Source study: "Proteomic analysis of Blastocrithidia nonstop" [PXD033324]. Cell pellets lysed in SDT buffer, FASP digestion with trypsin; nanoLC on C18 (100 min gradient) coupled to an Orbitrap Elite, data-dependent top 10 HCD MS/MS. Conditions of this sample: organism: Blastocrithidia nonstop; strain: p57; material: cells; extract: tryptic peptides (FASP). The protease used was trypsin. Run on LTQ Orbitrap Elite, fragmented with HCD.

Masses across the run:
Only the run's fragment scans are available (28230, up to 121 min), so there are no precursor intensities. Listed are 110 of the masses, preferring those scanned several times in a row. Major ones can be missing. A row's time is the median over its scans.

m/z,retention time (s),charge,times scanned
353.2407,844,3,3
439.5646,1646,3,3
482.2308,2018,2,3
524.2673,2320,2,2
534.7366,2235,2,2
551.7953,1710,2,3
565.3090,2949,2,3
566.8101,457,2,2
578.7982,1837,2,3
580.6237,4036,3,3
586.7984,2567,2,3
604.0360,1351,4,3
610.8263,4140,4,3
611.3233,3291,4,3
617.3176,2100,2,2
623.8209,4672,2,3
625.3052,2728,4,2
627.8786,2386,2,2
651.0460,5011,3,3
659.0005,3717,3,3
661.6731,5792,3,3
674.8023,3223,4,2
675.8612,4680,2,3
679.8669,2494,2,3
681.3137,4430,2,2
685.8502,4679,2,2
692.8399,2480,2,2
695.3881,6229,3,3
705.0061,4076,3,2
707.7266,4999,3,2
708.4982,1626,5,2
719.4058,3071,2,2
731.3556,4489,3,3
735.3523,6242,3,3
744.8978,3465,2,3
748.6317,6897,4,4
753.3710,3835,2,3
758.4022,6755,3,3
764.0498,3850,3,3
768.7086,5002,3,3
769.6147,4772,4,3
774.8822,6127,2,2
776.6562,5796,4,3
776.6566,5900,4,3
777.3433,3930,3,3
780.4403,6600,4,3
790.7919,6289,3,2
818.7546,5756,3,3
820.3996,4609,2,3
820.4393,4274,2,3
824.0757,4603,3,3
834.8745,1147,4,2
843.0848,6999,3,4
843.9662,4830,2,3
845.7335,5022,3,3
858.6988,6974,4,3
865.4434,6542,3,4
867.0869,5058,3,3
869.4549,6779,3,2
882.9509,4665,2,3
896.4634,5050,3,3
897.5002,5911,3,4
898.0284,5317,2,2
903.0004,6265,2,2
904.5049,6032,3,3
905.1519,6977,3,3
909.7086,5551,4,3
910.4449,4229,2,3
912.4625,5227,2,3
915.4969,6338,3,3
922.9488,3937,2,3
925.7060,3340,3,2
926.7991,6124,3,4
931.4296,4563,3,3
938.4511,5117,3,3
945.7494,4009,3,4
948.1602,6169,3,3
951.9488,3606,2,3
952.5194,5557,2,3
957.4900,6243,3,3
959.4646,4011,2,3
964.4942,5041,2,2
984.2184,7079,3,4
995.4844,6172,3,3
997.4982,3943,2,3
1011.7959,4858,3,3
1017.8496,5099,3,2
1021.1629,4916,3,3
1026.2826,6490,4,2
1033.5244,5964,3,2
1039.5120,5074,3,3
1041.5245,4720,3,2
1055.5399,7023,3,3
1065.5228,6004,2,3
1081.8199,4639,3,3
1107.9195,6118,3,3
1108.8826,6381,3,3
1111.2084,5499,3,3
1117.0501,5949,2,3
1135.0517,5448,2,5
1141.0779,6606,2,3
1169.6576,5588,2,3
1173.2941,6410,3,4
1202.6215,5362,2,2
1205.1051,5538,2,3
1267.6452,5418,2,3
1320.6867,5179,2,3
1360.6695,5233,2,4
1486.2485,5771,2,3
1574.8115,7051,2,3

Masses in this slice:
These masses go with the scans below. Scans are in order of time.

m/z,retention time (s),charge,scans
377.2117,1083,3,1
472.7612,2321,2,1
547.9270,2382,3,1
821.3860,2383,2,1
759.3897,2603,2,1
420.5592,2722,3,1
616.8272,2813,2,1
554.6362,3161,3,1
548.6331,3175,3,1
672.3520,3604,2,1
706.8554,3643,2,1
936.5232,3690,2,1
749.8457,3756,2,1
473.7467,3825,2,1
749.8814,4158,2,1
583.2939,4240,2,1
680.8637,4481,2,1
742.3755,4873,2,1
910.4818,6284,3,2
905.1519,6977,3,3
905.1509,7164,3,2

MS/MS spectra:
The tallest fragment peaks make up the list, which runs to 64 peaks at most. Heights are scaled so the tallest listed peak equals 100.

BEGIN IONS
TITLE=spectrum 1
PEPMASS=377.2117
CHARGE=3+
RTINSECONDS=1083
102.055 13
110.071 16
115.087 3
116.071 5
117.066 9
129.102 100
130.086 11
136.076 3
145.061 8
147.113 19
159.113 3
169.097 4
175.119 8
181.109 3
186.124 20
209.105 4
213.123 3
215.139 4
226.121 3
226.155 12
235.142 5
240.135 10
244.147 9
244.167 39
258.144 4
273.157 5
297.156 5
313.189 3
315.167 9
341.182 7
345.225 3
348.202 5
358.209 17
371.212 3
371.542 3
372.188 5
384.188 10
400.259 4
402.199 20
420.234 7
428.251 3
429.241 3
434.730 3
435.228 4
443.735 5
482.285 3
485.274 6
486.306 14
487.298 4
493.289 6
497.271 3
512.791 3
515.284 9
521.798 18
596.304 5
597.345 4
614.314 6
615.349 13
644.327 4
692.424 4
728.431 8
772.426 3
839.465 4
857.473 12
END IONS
Putative IDs:
#1 SGKELEKNPK 99%
Assignments: 147.113 is y1; 244.167 is y2; 358.209 is y3; 486.306 is y4; 615.349 is y5; 728.431 is y6; 857.473 is y7; 429.241 is y7++; 493.289 is y8++; 521.798 is y9++; 348.202 is y9+++; 145.061 is b2; 273.157 is b3; 402.199 is b4; 515.284 is b5; 258.144 is b5++; 644.327 is b6; 772.426 is b7; 443.735 is b8++; 129.102 is y1-H2O; 130.086 is y1-NH3; 226.155 is y2-H2O; 341.182 is y3-NH3; 235.142 is y4-NH3++; 839.465 is y7-H2O; 420.234 is y7-H2O++; 512.791 is y9-H2O++; 384.188 is b4-H2O; 497.271 is b5-H2O; 434.730 is b8-H2O++; 435.228 is b8-NH3++; 117.066 is a2; 371.212 is p-H2O+++; 371.542 is p-NH3+++; 186.124 is int GK; 297.156 is int GKE-H2O; 315.167 is int GKE; 372.188 is int EKN; 428.251 is int GKEL; 485.274 is int LEKN; 102.055 is Imm-E

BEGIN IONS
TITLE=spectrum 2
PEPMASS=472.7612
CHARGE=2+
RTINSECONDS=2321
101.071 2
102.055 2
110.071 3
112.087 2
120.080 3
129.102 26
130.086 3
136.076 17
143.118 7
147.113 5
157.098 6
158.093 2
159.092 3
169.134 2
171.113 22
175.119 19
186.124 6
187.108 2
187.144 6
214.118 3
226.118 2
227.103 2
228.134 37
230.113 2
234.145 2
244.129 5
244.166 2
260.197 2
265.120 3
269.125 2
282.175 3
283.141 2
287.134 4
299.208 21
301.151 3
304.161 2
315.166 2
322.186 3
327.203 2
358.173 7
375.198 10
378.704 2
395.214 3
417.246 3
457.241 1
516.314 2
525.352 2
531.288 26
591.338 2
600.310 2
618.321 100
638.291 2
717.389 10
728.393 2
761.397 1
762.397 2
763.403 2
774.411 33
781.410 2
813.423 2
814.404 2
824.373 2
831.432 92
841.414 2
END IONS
Putative IDs:
#1 INVSLNER 90%
Assignments: 175.119 is y1; 304.161 is y2; 531.288 is y4; 618.321 is y5; 717.389 is y6; 831.432 is y7; 228.134 is b2; 327.203 is b3; 158.093 is y1-NH3; 287.134 is y2-NH3; 600.310 is y5-H2O; 301.151 is y5-NH3++; 813.423 is y7-H2O; 814.404 is y7-NH3; 299.208 is a3; 186.124 is int NV-CO; 187.108 is int VS; 214.118 is int NV; 315.166 is int SLN; 102.055 is Imm-E; 112.087 is Imm-R-NH3

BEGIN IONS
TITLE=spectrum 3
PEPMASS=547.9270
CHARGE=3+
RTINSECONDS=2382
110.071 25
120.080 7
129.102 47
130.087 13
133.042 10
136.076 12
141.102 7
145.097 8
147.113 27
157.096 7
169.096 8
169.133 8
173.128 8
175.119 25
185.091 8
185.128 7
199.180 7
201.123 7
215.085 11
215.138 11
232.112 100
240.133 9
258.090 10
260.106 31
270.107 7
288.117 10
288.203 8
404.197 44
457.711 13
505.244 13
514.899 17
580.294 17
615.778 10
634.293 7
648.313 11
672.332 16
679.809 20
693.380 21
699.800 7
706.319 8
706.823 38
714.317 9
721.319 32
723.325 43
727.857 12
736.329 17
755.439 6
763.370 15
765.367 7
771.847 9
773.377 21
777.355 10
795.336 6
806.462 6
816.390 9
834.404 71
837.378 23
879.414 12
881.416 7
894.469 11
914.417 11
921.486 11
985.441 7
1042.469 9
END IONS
Putative IDs:
#1 VPSGASTGAHEAC(cam)ELR 99%
Assignments: 175.119 is y1; 288.203 is y2; 648.313 is y5; 777.355 is y6; 914.417 is y7; 457.711 is y7++; 985.441 is y8; 1042.469 is y9; 615.778 is y11++; 679.809 is y13++; 723.325 is y14++; 771.847 is y15++; 514.899 is y15+++; 714.317 is y14-H2O++; 169.133 is a2; 110.071 is Imm-H; 133.042 is Imm-C(cam)

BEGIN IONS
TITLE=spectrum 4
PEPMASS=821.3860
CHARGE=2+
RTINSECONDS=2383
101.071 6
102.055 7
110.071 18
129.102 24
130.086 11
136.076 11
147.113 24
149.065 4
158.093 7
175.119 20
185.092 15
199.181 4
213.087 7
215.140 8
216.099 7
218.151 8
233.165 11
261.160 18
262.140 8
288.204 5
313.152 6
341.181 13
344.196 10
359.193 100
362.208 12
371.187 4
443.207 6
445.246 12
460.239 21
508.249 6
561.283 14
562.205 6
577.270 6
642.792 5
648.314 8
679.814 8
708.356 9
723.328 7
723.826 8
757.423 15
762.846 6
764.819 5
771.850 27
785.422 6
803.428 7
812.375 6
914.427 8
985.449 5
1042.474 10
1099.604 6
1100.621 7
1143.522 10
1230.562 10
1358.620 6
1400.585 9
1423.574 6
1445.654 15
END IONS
Same neutral mass as scan 3, in a different charge state and at about the same time. Recurring here: that scan's y2, y5, y7, y8, y9, y13++, y14++ and y15++.
Putative IDs:
#1 VPSGASTGAHEAC(cam)ELR 99%
Assignments: 175.119 is y1; 288.204 is y2; 577.270 is y4; 648.314 is y5; 914.427 is y7; 985.449 is y8; 1042.474 is y9; 1143.522 is y10; 1230.562 is y11; 1358.620 is y13; 679.814 is y13++; 1445.654 is y14; 723.328 is y14++; 771.850 is y15++; 341.181 is b4; 158.093 is y1-NH3; 642.792 is y12-NH3++; 762.846 is y15-H2O++; 812.375 is p-H2O++; 216.099 is int SGA; 313.152 is int PSGA; 102.055 is Imm-E; 110.071 is Imm-H; 723.826 is y14++ isotope

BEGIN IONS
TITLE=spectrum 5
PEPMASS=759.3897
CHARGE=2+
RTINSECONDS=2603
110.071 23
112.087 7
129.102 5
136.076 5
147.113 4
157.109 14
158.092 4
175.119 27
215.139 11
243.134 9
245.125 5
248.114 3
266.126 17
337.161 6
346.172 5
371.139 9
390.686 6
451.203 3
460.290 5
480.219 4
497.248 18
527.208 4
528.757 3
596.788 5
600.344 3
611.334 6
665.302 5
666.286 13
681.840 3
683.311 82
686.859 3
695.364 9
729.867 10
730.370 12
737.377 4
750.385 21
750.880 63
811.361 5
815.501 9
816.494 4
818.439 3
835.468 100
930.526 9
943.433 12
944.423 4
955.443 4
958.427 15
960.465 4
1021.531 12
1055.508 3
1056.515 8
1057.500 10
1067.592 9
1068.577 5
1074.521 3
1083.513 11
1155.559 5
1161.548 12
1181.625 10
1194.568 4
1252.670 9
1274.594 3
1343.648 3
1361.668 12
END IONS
Putative IDs:
#1 RPAGDADPYLVTSR 99%
Assignments: 175.119 is y1; 835.468 is y7; 1021.531 is y9; 1361.668 is y13; 497.248 is b5; 683.311 is b7; 390.686 is b8++; 943.433 is b9; 1056.515 is b10; 528.757 is b10++; 1343.648 is b13; 157.109 is y1-H2O; 158.092 is y1-NH3; 245.125 is y2-NH3; 346.172 is y3-NH3; 818.439 is y7-NH3; 480.219 is b5-NH3; 665.302 is b7-H2O; 666.286 is b7-NH3; 750.385 is p-H2O++; 750.880 is p-NH3++; 527.208 is int PAGDAD; 112.087 is Imm-R-NH3; 136.076 is Imm-Y

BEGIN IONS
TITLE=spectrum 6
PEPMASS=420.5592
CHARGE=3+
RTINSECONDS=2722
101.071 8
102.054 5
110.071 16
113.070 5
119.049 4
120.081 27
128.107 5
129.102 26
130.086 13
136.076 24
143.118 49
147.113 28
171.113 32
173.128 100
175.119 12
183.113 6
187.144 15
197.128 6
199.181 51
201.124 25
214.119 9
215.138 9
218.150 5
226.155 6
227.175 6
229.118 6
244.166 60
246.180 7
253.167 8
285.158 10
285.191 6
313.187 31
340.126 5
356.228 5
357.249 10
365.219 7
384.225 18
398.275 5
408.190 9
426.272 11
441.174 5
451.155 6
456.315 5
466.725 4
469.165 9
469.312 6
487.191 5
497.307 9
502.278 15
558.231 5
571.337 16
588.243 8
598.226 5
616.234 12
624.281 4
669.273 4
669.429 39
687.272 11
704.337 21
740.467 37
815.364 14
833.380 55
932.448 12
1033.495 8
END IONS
Putative IDs:
#1 IITVESDHFAK 99%
Assignments: 147.113 is y1; 218.150 is y2; 365.219 is y3; 183.113 is y3++; 502.278 is y4; 704.337 is y6; 833.380 is y7; 932.448 is y8; 466.725 is y8++; 1033.495 is y9; 227.175 is b2; 129.102 is y1-H2O; 130.086 is y1-NH3; 201.124 is y2-NH3; 815.364 is y7-H2O; 408.190 is y7-H2O++; 199.181 is a2; 340.126 is int SDH; 469.165 is int ESDH; 487.191 is int SDHF; 102.054 is Imm-E; 110.071 is Imm-H; 120.081 is Imm-F

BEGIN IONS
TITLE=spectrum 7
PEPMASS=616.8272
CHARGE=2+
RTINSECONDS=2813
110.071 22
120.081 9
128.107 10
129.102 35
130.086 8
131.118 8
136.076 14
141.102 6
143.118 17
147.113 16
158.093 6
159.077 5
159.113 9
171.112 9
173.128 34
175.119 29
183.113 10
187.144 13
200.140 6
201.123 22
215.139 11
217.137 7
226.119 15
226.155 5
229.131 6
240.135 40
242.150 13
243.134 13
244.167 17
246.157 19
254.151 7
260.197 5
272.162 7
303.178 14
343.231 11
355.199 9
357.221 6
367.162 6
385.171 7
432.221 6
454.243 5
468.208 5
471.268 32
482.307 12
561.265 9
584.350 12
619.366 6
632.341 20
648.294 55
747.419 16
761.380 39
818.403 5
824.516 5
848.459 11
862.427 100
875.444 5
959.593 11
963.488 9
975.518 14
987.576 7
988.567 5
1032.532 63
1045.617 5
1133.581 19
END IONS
Putative IDs:
#1 VTGITISEEQR 99%
Assignments: 175.119 is y1; 303.178 is y2; 432.221 is y3; 561.265 is y4; 648.294 is y5; 761.380 is y6; 862.427 is y7; 975.518 is y8; 1032.532 is y9; 1133.581 is y10; 201.123 is b2; 158.093 is y1-NH3; 183.113 is b2-H2O; 240.135 is b3-H2O; 173.128 is a2; 143.118 is int GI-CO; 159.077 is int TG; 171.112 is int GI; 187.144 is int IT-CO; 215.139 is int IT; 254.151 is int TGI-H2O; 272.162 is int TGI

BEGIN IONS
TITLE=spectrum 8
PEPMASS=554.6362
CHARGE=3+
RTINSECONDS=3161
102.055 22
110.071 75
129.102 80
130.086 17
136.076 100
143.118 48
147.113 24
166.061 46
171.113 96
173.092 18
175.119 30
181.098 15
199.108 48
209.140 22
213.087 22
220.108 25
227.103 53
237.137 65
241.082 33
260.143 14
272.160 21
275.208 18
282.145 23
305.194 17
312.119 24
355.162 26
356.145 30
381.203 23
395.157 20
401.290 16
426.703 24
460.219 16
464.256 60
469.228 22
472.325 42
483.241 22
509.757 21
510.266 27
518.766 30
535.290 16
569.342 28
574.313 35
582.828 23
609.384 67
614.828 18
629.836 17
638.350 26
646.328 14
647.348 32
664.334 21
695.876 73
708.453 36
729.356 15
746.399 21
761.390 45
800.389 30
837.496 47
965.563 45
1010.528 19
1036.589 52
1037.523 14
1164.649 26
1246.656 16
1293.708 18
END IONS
Putative IDs:
#1 VATPEQAQEVHALIR 75%
#2 VATPEQAQEVHALLR 25%
The sequence fits with Ile and with Leu.
Assignments under the best match: 175.119 is y1; 401.290 is y3; 472.325 is y4; 609.384 is y5; 305.194 is y5++; 708.453 is y6; 837.496 is y7; 965.563 is y8; 1036.589 is y9; 1164.649 is y10; 582.828 is y10++; 647.348 is y11++; 695.876 is y12++; 464.256 is y12+++; 746.399 is y13++; 171.113 is b2; 272.160 is b3; 574.313 is y10-NH3++; 638.350 is y11-H2O++; 143.118 is a2; 173.092 is int AT; 181.098 is int TP-H2O; 199.108 is int TP; 209.140 is int VH-CO; 227.103 is int PE; 237.137 is int VH; 355.162 is int PEQ; 102.055 is Imm-E; 110.071 is Imm-H

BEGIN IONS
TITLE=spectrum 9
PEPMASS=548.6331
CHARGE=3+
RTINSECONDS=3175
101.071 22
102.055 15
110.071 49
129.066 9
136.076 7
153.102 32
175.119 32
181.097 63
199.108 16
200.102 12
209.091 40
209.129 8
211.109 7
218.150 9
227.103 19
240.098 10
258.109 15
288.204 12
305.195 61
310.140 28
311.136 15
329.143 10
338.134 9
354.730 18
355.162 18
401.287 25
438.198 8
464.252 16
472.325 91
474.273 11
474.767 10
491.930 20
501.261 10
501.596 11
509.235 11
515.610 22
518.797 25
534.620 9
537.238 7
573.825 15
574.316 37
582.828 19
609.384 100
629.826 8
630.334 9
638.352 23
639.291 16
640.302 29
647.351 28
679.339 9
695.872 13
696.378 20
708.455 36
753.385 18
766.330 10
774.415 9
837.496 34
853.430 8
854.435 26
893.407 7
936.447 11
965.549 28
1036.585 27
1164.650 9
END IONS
Putative IDs:
#1 VAT(-h2o)PEQAQEVHALLR 30%
#2 VAT(-h2o)PEQAQEVHALIR 30%
#3 anything else 40%
The sequence fits with Ile and with Leu.
Assignments under the best match: 175.119 is y1; 288.204 is y2; 401.287 is y3; 472.325 is y4; 609.384 is y5; 305.195 is y5++; 708.455 is y6; 354.730 is y6++; 837.496 is y7; 965.549 is y8; 1036.585 is y9; 518.797 is y9++; 1164.650 is y10; 582.828 is y10++; 647.351 is y11++; 695.872 is y12++; 464.252 is y12+++; 491.930 is y13+++; 515.610 is y14+++; 679.339 is b7; 936.447 is b9; 474.273 is y8-H2O++; 474.767 is y8-NH3++; 573.825 is y10-H2O++; 574.316 is y10-NH3++; 153.102 is b2-H2O; 181.097 is int T(-h2o)P; 199.108 is int PE-CO; 200.102 is int QA; 209.091 is int PE-H2O; 227.103 is int PE; 240.098 is int EQ-H2O; 258.109 is int EQ; 310.140 is int T(-h2o)PE; 311.136 is int EQA-H2O; 329.143 is int EQA; 355.162 is int PEQ; 438.198 is int T(-h2o)PEQ; 101.071 is Imm-Q; 102.055 is Imm-E; 110.071 is Imm-H; 696.378 is y12++ isotope

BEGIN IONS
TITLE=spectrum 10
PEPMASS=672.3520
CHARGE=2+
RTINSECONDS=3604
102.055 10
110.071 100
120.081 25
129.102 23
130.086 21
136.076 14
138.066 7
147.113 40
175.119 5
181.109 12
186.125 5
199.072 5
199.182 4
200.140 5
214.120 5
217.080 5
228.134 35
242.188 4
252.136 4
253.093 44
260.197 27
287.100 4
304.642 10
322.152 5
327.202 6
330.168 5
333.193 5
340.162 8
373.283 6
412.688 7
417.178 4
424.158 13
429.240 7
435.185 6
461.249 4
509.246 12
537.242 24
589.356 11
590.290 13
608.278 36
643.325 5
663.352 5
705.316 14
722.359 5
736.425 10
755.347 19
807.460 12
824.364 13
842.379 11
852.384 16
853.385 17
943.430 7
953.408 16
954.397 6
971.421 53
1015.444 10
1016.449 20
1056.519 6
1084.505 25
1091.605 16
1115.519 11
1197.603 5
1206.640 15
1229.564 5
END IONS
Putative IDs:
#1 HDGNIAFSEILK 99%
Assignments: 147.113 is y1; 260.197 is y2; 373.283 is y3; 589.356 is y5; 736.425 is y6; 807.460 is y7; 1091.605 is y10; 1206.640 is y11; 253.093 is b2; 424.158 is b4; 537.242 is b5; 608.278 is b6; 304.642 is b6++; 755.347 is b7; 842.379 is b8; 971.421 is b9; 1084.505 is b10; 129.102 is y1-H2O; 130.086 is y1-NH3; 242.188 is y2-H2O; 824.364 is b8-H2O; 412.688 is b8-H2O++; 953.408 is b9-H2O; 954.397 is b9-NH3; 590.290 is b11-H2O++; 509.246 is a5; 943.430 is a9; 663.352 is p-H2O++; 199.072 is int SE-H2O; 217.080 is int SE; 287.100 is int DGN; 330.168 is int SEI; 435.185 is int AFSE; 102.055 is Imm-E; 110.071 is Imm-H; 120.081 is Imm-F
Further peaks fit a co-eluting peptide: INVYFDEATGGR/2 at m/z 671.32, with 175.119 is y1; 228.134 is b2; 327.202 is b3; 461.249 is y5; 705.316 is y7; 852.384 is y8; 1015.444 is y9

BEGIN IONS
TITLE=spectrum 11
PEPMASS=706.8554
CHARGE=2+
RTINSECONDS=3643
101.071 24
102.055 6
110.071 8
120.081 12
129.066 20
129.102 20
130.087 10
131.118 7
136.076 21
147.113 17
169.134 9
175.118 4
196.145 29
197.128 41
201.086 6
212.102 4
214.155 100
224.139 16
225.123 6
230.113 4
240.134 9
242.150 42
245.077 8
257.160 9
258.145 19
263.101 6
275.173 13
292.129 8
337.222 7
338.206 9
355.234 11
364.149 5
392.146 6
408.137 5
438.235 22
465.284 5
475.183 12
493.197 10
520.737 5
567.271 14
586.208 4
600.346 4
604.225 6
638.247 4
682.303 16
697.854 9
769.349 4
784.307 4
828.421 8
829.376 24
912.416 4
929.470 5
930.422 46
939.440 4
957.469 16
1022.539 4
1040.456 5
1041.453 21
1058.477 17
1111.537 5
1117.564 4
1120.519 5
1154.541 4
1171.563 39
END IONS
Putative IDs:
#1 QIIQTFDEYQK 99%
Assignments: 147.113 is y1; 275.173 is y2; 438.235 is y3; 567.271 is y4; 682.303 is y5; 829.376 is y6; 930.422 is y7; 1058.477 is y8; 1171.563 is y9; 242.150 is b2; 355.234 is b3; 129.102 is y1-H2O; 130.087 is y1-NH3; 257.160 is y2-H2O; 258.145 is y2-NH3; 912.416 is y7-H2O; 1041.453 is y8-NH3; 520.737 is y8-H2O++; 1154.541 is y9-NH3; 224.139 is b2-H2O; 225.123 is b2-NH3; 337.222 is b3-H2O; 338.206 is b3-NH3; 465.284 is b4-H2O; 828.421 is b7-H2O; 957.469 is b8-H2O; 101.071 is a1; 214.155 is a2; 697.854 is p-H2O++; 212.102 is int QT-H2O; 230.113 is int QT; 245.077 is int DE; 263.101 is int FD; 292.129 is int YQ; 364.149 is int TFD; 392.146 is int FDE; 493.197 is int TFDE; 102.055 is Imm-E; 120.081 is Imm-F; 136.076 is Imm-Y

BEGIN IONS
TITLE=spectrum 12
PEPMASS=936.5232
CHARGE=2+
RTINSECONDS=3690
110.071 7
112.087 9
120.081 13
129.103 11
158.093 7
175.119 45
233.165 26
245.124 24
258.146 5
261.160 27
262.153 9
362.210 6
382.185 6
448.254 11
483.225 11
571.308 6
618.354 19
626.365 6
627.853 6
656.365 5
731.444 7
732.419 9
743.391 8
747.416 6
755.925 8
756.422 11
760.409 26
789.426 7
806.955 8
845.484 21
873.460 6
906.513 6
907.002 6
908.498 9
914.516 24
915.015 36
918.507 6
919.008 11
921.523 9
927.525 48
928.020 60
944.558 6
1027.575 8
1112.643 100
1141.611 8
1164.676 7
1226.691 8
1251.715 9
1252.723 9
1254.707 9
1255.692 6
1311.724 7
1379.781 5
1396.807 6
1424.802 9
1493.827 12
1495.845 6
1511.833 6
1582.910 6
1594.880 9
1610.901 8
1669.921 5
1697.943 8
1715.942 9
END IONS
Putative IDs:
#1 LFTGGQRPAVNIGLSVSR 99%
Assignments: 175.119 is y1; 262.153 is y2; 448.254 is y4; 618.354 is y6; 731.444 is y7; 845.484 is y8; 944.558 is y9; 1112.643 is y11; 1396.807 is y13; 755.925 is y15++; 261.160 is b2; 362.210 is b3; 760.409 is b7; 1027.575 is b10; 1141.611 is b11; 571.308 is b11++; 1254.707 is b12; 627.853 is b12++; 1311.724 is b13; 656.365 is b13++; 1424.802 is b14; 1511.833 is b15; 756.422 is b15++; 1610.901 is b16; 1697.943 is b17; 158.093 is y1-NH3; 245.124 is y2-NH3; 1251.715 is y12-NH3; 626.365 is y12-NH3++; 1379.781 is y13-NH3; 1594.880 is y16-NH3; 743.391 is b7-NH3; 1493.827 is b15-H2O; 747.416 is b15-H2O++; 233.165 is a2; 732.419 is a7; 1582.910 is a16; 927.525 is p-H2O++; 928.020 is p-NH3++; 258.146 is int GLS; 112.087 is Imm-R-NH3; 120.081 is Imm-F; 1252.723 is y12-NH3 isotope

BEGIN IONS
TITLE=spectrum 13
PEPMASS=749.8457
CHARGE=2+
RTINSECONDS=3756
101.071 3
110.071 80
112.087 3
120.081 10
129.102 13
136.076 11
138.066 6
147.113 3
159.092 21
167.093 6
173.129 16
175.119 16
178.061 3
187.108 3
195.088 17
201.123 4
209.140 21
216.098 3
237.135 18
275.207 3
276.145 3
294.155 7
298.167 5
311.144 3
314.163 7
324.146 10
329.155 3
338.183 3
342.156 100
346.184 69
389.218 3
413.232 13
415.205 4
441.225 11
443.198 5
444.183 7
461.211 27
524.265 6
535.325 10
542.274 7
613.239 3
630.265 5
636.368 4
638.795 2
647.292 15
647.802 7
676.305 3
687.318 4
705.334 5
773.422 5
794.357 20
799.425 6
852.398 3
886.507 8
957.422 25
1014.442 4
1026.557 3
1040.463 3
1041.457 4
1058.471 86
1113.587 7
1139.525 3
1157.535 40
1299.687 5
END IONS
Putative IDs:
#1 FGHVTYFWN(deam)GNR 99%
Assignments: 175.119 is y1; 346.184 is y3; 461.211 is y4; 647.292 is y5; 794.357 is y6; 957.422 is y7; 1058.471 is y8; 1157.535 is y9; 647.802 is y10++; 342.156 is b3; 441.225 is b4; 542.274 is b5; 705.334 is b6; 852.398 is b7; 329.155 is y3-NH3; 443.198 is y4-H2O; 444.183 is y4-NH3; 630.265 is y5-NH3; 1040.463 is y8-H2O; 1139.525 is y9-H2O; 638.795 is y10-H2O++; 324.146 is b3-H2O; 524.265 is b5-H2O; 314.163 is a3; 413.232 is a4; 167.093 is int GH-CO; 173.129 is int VT-CO; 195.088 is int GH; 201.123 is int VT; 209.140 is int HV-CO; 237.135 is int HV; 294.155 is int GHV; 338.183 is int HVT; 110.071 is Imm-H; 112.087 is Imm-R-NH3; 120.081 is Imm-F; 136.076 is Imm-Y; 159.092 is Imm-W

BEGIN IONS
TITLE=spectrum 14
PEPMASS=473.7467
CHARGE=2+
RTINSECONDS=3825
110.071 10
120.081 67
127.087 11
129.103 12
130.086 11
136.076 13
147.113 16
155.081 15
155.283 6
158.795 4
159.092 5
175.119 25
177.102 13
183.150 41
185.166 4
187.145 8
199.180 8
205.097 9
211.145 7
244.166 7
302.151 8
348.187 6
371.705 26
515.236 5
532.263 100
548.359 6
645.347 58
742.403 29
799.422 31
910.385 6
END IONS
Putative IDs:
#1 FGPLGWNR 99%
Assignments: 175.119 is y1; 532.263 is y4; 645.347 is y5; 742.403 is y6; 371.705 is y6++; 799.422 is y7; 205.097 is b2; 302.151 is b3; 515.236 is y4-NH3; 177.102 is a2; 127.087 is int GP-CO; 155.081 is int GP; 183.150 is int PL-CO; 211.145 is int PL; 120.081 is Imm-F; 159.092 is Imm-W

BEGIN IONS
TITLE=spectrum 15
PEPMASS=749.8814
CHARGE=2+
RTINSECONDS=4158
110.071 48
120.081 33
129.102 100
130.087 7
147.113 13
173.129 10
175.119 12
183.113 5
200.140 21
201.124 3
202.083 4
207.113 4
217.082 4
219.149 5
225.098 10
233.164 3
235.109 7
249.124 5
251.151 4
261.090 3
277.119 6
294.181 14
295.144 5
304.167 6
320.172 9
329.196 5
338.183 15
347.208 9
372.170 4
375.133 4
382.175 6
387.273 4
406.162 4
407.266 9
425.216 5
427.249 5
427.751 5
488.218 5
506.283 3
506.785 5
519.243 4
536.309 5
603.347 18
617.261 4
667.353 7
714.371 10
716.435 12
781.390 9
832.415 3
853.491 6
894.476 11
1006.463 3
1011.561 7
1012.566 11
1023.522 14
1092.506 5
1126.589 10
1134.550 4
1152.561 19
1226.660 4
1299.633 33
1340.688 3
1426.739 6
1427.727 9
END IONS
Putative IDs:
#1 AKFEELNMELFK 99%
Assignments: 147.113 is y1; 294.181 is y2; 407.266 is y3; 536.309 is y4; 667.353 is y5; 781.390 is y6; 894.476 is y7; 1023.522 is y8; 1152.561 is y9; 1299.633 is y10; 1427.727 is y11; 714.371 is y11++; 200.140 is b2; 347.208 is b3; 832.415 is b7; 1092.506 is b9; 129.102 is y1-H2O; 130.087 is y1-NH3; 1134.550 is y9-H2O; 183.113 is b2-NH3; 329.196 is b3-H2O; 375.133 is int NME; 406.162 is int FEE; 488.218 is int ELNM; 519.243 is int FEEL; 120.081 is Imm-F

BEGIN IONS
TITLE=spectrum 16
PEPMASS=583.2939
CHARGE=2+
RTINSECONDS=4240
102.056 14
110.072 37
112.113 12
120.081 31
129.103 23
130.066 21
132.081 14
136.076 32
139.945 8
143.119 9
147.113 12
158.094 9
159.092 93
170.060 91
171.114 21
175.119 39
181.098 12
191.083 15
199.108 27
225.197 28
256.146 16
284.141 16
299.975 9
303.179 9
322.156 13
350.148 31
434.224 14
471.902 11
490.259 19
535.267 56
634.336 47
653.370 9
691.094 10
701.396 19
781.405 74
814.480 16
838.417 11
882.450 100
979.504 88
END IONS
Putative IDs:
#1 WPTFVTMQR 99%
Assignments: 175.119 is y1; 303.179 is y2; 434.224 is y3; 535.267 is y4; 634.336 is y5; 781.405 is y6; 882.450 is y7; 979.504 is y8; 490.259 is y8++; 284.141 is b2; 158.094 is y1-NH3; 256.146 is a2; 171.114 is int PT-CO; 181.098 is int PT-H2O; 199.108 is int PT; 120.081 is Imm-F; 159.092 is Imm-W

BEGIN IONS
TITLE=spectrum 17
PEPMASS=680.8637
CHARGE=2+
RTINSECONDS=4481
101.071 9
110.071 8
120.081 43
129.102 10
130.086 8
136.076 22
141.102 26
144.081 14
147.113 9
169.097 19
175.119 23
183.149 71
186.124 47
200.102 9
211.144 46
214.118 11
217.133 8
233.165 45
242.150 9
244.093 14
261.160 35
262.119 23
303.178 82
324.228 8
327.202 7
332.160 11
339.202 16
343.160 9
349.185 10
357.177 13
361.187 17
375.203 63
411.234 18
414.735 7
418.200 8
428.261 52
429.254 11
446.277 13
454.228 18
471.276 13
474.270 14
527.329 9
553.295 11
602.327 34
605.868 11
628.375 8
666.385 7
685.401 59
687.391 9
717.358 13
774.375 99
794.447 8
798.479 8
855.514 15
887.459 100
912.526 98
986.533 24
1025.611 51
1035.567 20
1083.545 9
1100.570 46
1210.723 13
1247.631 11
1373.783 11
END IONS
Putative IDs:
#1 IFNVLGDAIDQR 99%
Assignments: 175.119 is y1; 303.178 is y2; 602.327 is y5; 717.358 is y6; 774.375 is y7; 887.459 is y8; 986.533 is y9; 1100.570 is y10; 1247.631 is y11; 261.160 is b2; 375.203 is b3; 474.270 is b4; 1083.545 is y10-NH3; 233.165 is a2; 446.277 is a4; 186.124 is int NV-CO; 214.118 is int NV; 244.093 is int DQ; 262.119 is int FN; 327.202 is int NVL; 357.177 is int IDQ; 361.187 is int FNV; 101.071 is Imm-Q; 120.081 is Imm-F

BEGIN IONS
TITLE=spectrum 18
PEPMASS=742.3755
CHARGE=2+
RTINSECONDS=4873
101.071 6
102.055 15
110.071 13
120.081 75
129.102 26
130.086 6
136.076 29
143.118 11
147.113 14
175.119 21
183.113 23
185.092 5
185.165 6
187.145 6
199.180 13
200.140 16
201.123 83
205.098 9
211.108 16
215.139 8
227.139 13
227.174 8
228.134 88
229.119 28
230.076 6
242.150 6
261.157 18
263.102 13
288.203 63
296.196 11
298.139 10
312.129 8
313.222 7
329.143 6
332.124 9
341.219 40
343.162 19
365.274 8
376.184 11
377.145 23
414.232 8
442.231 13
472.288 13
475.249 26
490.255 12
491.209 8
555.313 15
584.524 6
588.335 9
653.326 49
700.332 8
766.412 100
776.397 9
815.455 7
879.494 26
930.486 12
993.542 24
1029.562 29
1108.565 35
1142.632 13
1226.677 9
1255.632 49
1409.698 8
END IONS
Putative IDs:
#1 EVFDNILYSDLR 99%
Assignments: 175.119 is y1; 288.203 is y2; 490.255 is y4; 653.326 is y5; 766.412 is y6; 879.494 is y7; 993.542 is y8; 1108.565 is y9; 1255.632 is y10; 229.119 is b2; 376.184 is b3; 491.209 is b4; 211.108 is b2-H2O; 700.332 is b6-H2O; 102.055 is a1; 201.123 is a2; 199.180 is int IL-CO; 200.140 is int NI-CO; 227.174 is int IL; 228.134 is int NI; 230.076 is int DN; 263.102 is int FD; 341.219 is int NIL; 343.162 is int DNI; 377.145 is int FDN; 120.081 is Imm-F; 136.076 is Imm-Y

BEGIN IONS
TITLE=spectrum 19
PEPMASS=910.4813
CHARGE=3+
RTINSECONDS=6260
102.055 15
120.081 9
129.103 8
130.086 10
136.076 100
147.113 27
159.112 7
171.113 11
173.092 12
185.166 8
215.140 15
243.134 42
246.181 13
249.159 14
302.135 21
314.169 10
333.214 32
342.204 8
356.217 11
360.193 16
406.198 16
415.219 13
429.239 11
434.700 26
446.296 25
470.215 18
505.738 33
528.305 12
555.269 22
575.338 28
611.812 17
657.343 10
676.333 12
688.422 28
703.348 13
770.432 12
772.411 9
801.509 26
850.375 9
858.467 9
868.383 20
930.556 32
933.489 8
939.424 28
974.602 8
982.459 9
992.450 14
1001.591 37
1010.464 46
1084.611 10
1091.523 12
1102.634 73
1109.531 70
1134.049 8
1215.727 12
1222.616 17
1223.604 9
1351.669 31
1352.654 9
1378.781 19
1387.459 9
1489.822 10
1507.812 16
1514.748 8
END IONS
Putative IDs:
#1 IGASGAVYM(ox)AAVLEYLTAELLELSVK isolated at M+2 90%
Assignments: 147.113 is y1; 246.181 is y2; 333.214 is y3; 446.296 is y4; 575.338 is y5; 688.422 is y6; 801.509 is y7; 930.556 is y8; 1001.591 is y9; 1102.634 is y10; 1215.727 is y11; 1378.781 is y12; 1507.812 is y13; 171.113 is b2; 129.103 is y1-H2O; 130.086 is y1-NH3; 215.140 is y4-NH3++; 1084.611 is y10-H2O; 1489.822 is y13-H2O; 173.092 is int TA; 243.134 is int LE; 302.135 is int TAE; 314.169 is int AEL; 342.204 is int VLE; 356.217 is int ELL; 406.198 is int LEY; 415.219 is int LTAE; 102.055 is Imm-E; 136.076 is Imm-Y

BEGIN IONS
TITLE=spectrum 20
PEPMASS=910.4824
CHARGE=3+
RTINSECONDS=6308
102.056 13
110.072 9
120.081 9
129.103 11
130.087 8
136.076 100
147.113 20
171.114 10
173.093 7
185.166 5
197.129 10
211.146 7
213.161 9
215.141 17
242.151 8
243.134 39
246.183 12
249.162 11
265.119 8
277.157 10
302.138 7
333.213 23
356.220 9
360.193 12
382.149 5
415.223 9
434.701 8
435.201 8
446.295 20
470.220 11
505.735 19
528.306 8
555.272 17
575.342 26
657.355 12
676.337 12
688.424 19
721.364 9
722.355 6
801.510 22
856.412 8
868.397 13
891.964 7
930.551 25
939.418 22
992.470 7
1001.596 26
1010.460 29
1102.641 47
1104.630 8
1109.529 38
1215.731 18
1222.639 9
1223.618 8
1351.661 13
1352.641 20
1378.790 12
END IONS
Putative IDs:
#1 IGASGAVYM(ox)AAVLEYLTAELLELSVK isolated at M+2 90%
Assignments: 147.113 is y1; 246.183 is y2; 333.213 is y3; 446.295 is y4; 575.342 is y5; 688.424 is y6; 801.510 is y7; 930.551 is y8; 1001.596 is y9; 1102.641 is y10; 1215.731 is y11; 1378.790 is y12; 171.114 is b2; 242.151 is b3; 129.103 is y1-H2O; 130.087 is y1-NH3; 215.141 is y4-NH3++; 173.093 is int TA; 185.166 is int VL-CO; 213.161 is int VL; 243.134 is int LE; 249.162 is int YL-CO; 277.157 is int YL; 302.138 is int TAE; 356.220 is int ELL; 415.223 is int LTAE; 102.056 is Imm-E; 136.076 is Imm-Y

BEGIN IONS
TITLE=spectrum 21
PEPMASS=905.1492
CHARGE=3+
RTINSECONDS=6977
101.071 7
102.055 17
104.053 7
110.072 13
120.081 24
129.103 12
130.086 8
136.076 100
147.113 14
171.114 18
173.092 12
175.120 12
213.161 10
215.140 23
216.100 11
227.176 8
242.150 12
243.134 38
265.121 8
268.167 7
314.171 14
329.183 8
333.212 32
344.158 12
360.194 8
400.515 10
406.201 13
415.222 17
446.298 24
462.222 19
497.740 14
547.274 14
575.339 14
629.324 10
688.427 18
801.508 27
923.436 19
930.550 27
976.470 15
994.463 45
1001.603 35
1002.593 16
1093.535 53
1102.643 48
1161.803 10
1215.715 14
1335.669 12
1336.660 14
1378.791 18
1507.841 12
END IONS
Putative IDs:
#1 IGASGAVYMAAVLEYLTAELLELSVK isolated at M+2 90%
Assignments: 147.113 is y1; 333.212 is y3; 446.298 is y4; 575.339 is y5; 688.427 is y6; 801.508 is y7; 930.550 is y8; 1001.603 is y9; 1102.643 is y10; 1215.715 is y11; 1378.791 is y12; 1507.841 is y13; 171.114 is b2; 242.150 is b3; 329.183 is b4; 129.103 is y1-H2O; 130.086 is y1-NH3; 215.140 is y4-NH3++; 173.092 is int TA; 213.161 is int VL; 216.100 is int GAS; 227.176 is int LL; 243.134 is int LE; 314.171 is int AEL; 406.201 is int LEY; 415.222 is int LTAE; 102.055 is Imm-E; 104.053 is Imm-M; 136.076 is Imm-Y

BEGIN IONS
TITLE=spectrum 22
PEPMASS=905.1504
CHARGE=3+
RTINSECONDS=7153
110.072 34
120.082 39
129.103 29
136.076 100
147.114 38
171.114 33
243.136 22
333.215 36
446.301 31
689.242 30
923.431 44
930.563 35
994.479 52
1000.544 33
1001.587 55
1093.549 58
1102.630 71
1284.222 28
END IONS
Putative IDs:
#1 IGASGAVYMAAVLEYLTAELLELSVK isolated at M+2 90%
Assignments: 147.114 is y1; 333.215 is y3; 446.301 is y4; 930.563 is y8; 1001.587 is y9; 1102.630 is y10; 171.114 is b2; 129.103 is y1-H2O; 243.136 is int LE; 136.076 is Imm-Y

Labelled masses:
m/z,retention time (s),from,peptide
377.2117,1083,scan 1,SGKELEKNPK
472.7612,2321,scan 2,INVSLNER
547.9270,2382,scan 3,VPSGASTGAHEAC(cam)ELR
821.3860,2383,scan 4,VPSGASTGAHEAC(cam)ELR
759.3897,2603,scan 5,RPAGDADPYLVTSR
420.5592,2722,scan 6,IITVESDHFAK
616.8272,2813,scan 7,VTGITISEEQR
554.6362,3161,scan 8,VATPEQAQEVHALIR (I or L uncertain)
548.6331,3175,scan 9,VAT(-h2o)PEQAQEVHALLR (only a guess)
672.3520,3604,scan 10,HDGNIAFSEILK
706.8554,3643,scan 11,QIIQTFDEYQK
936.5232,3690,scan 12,LFTGGQRPAVNIGLSVSR
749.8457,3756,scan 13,FGHVTYFWN(deam)GNR
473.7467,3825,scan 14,FGPLGWNR
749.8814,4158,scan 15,AKFEELNMELFK
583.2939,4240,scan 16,WPTFVTMQR
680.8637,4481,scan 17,IFNVLGDAIDQR
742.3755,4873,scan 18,EVFDNILYSDLR
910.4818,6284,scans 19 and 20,IGASGAVYM(ox)AAVLEYLTAELLELSVK isolated at M+2
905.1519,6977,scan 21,IGASGAVYMAAVLEYLTAELLELSVK isolated at M+2
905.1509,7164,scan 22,IGASGAVYMAAVLEYLTAELLELSVK isolated at M+2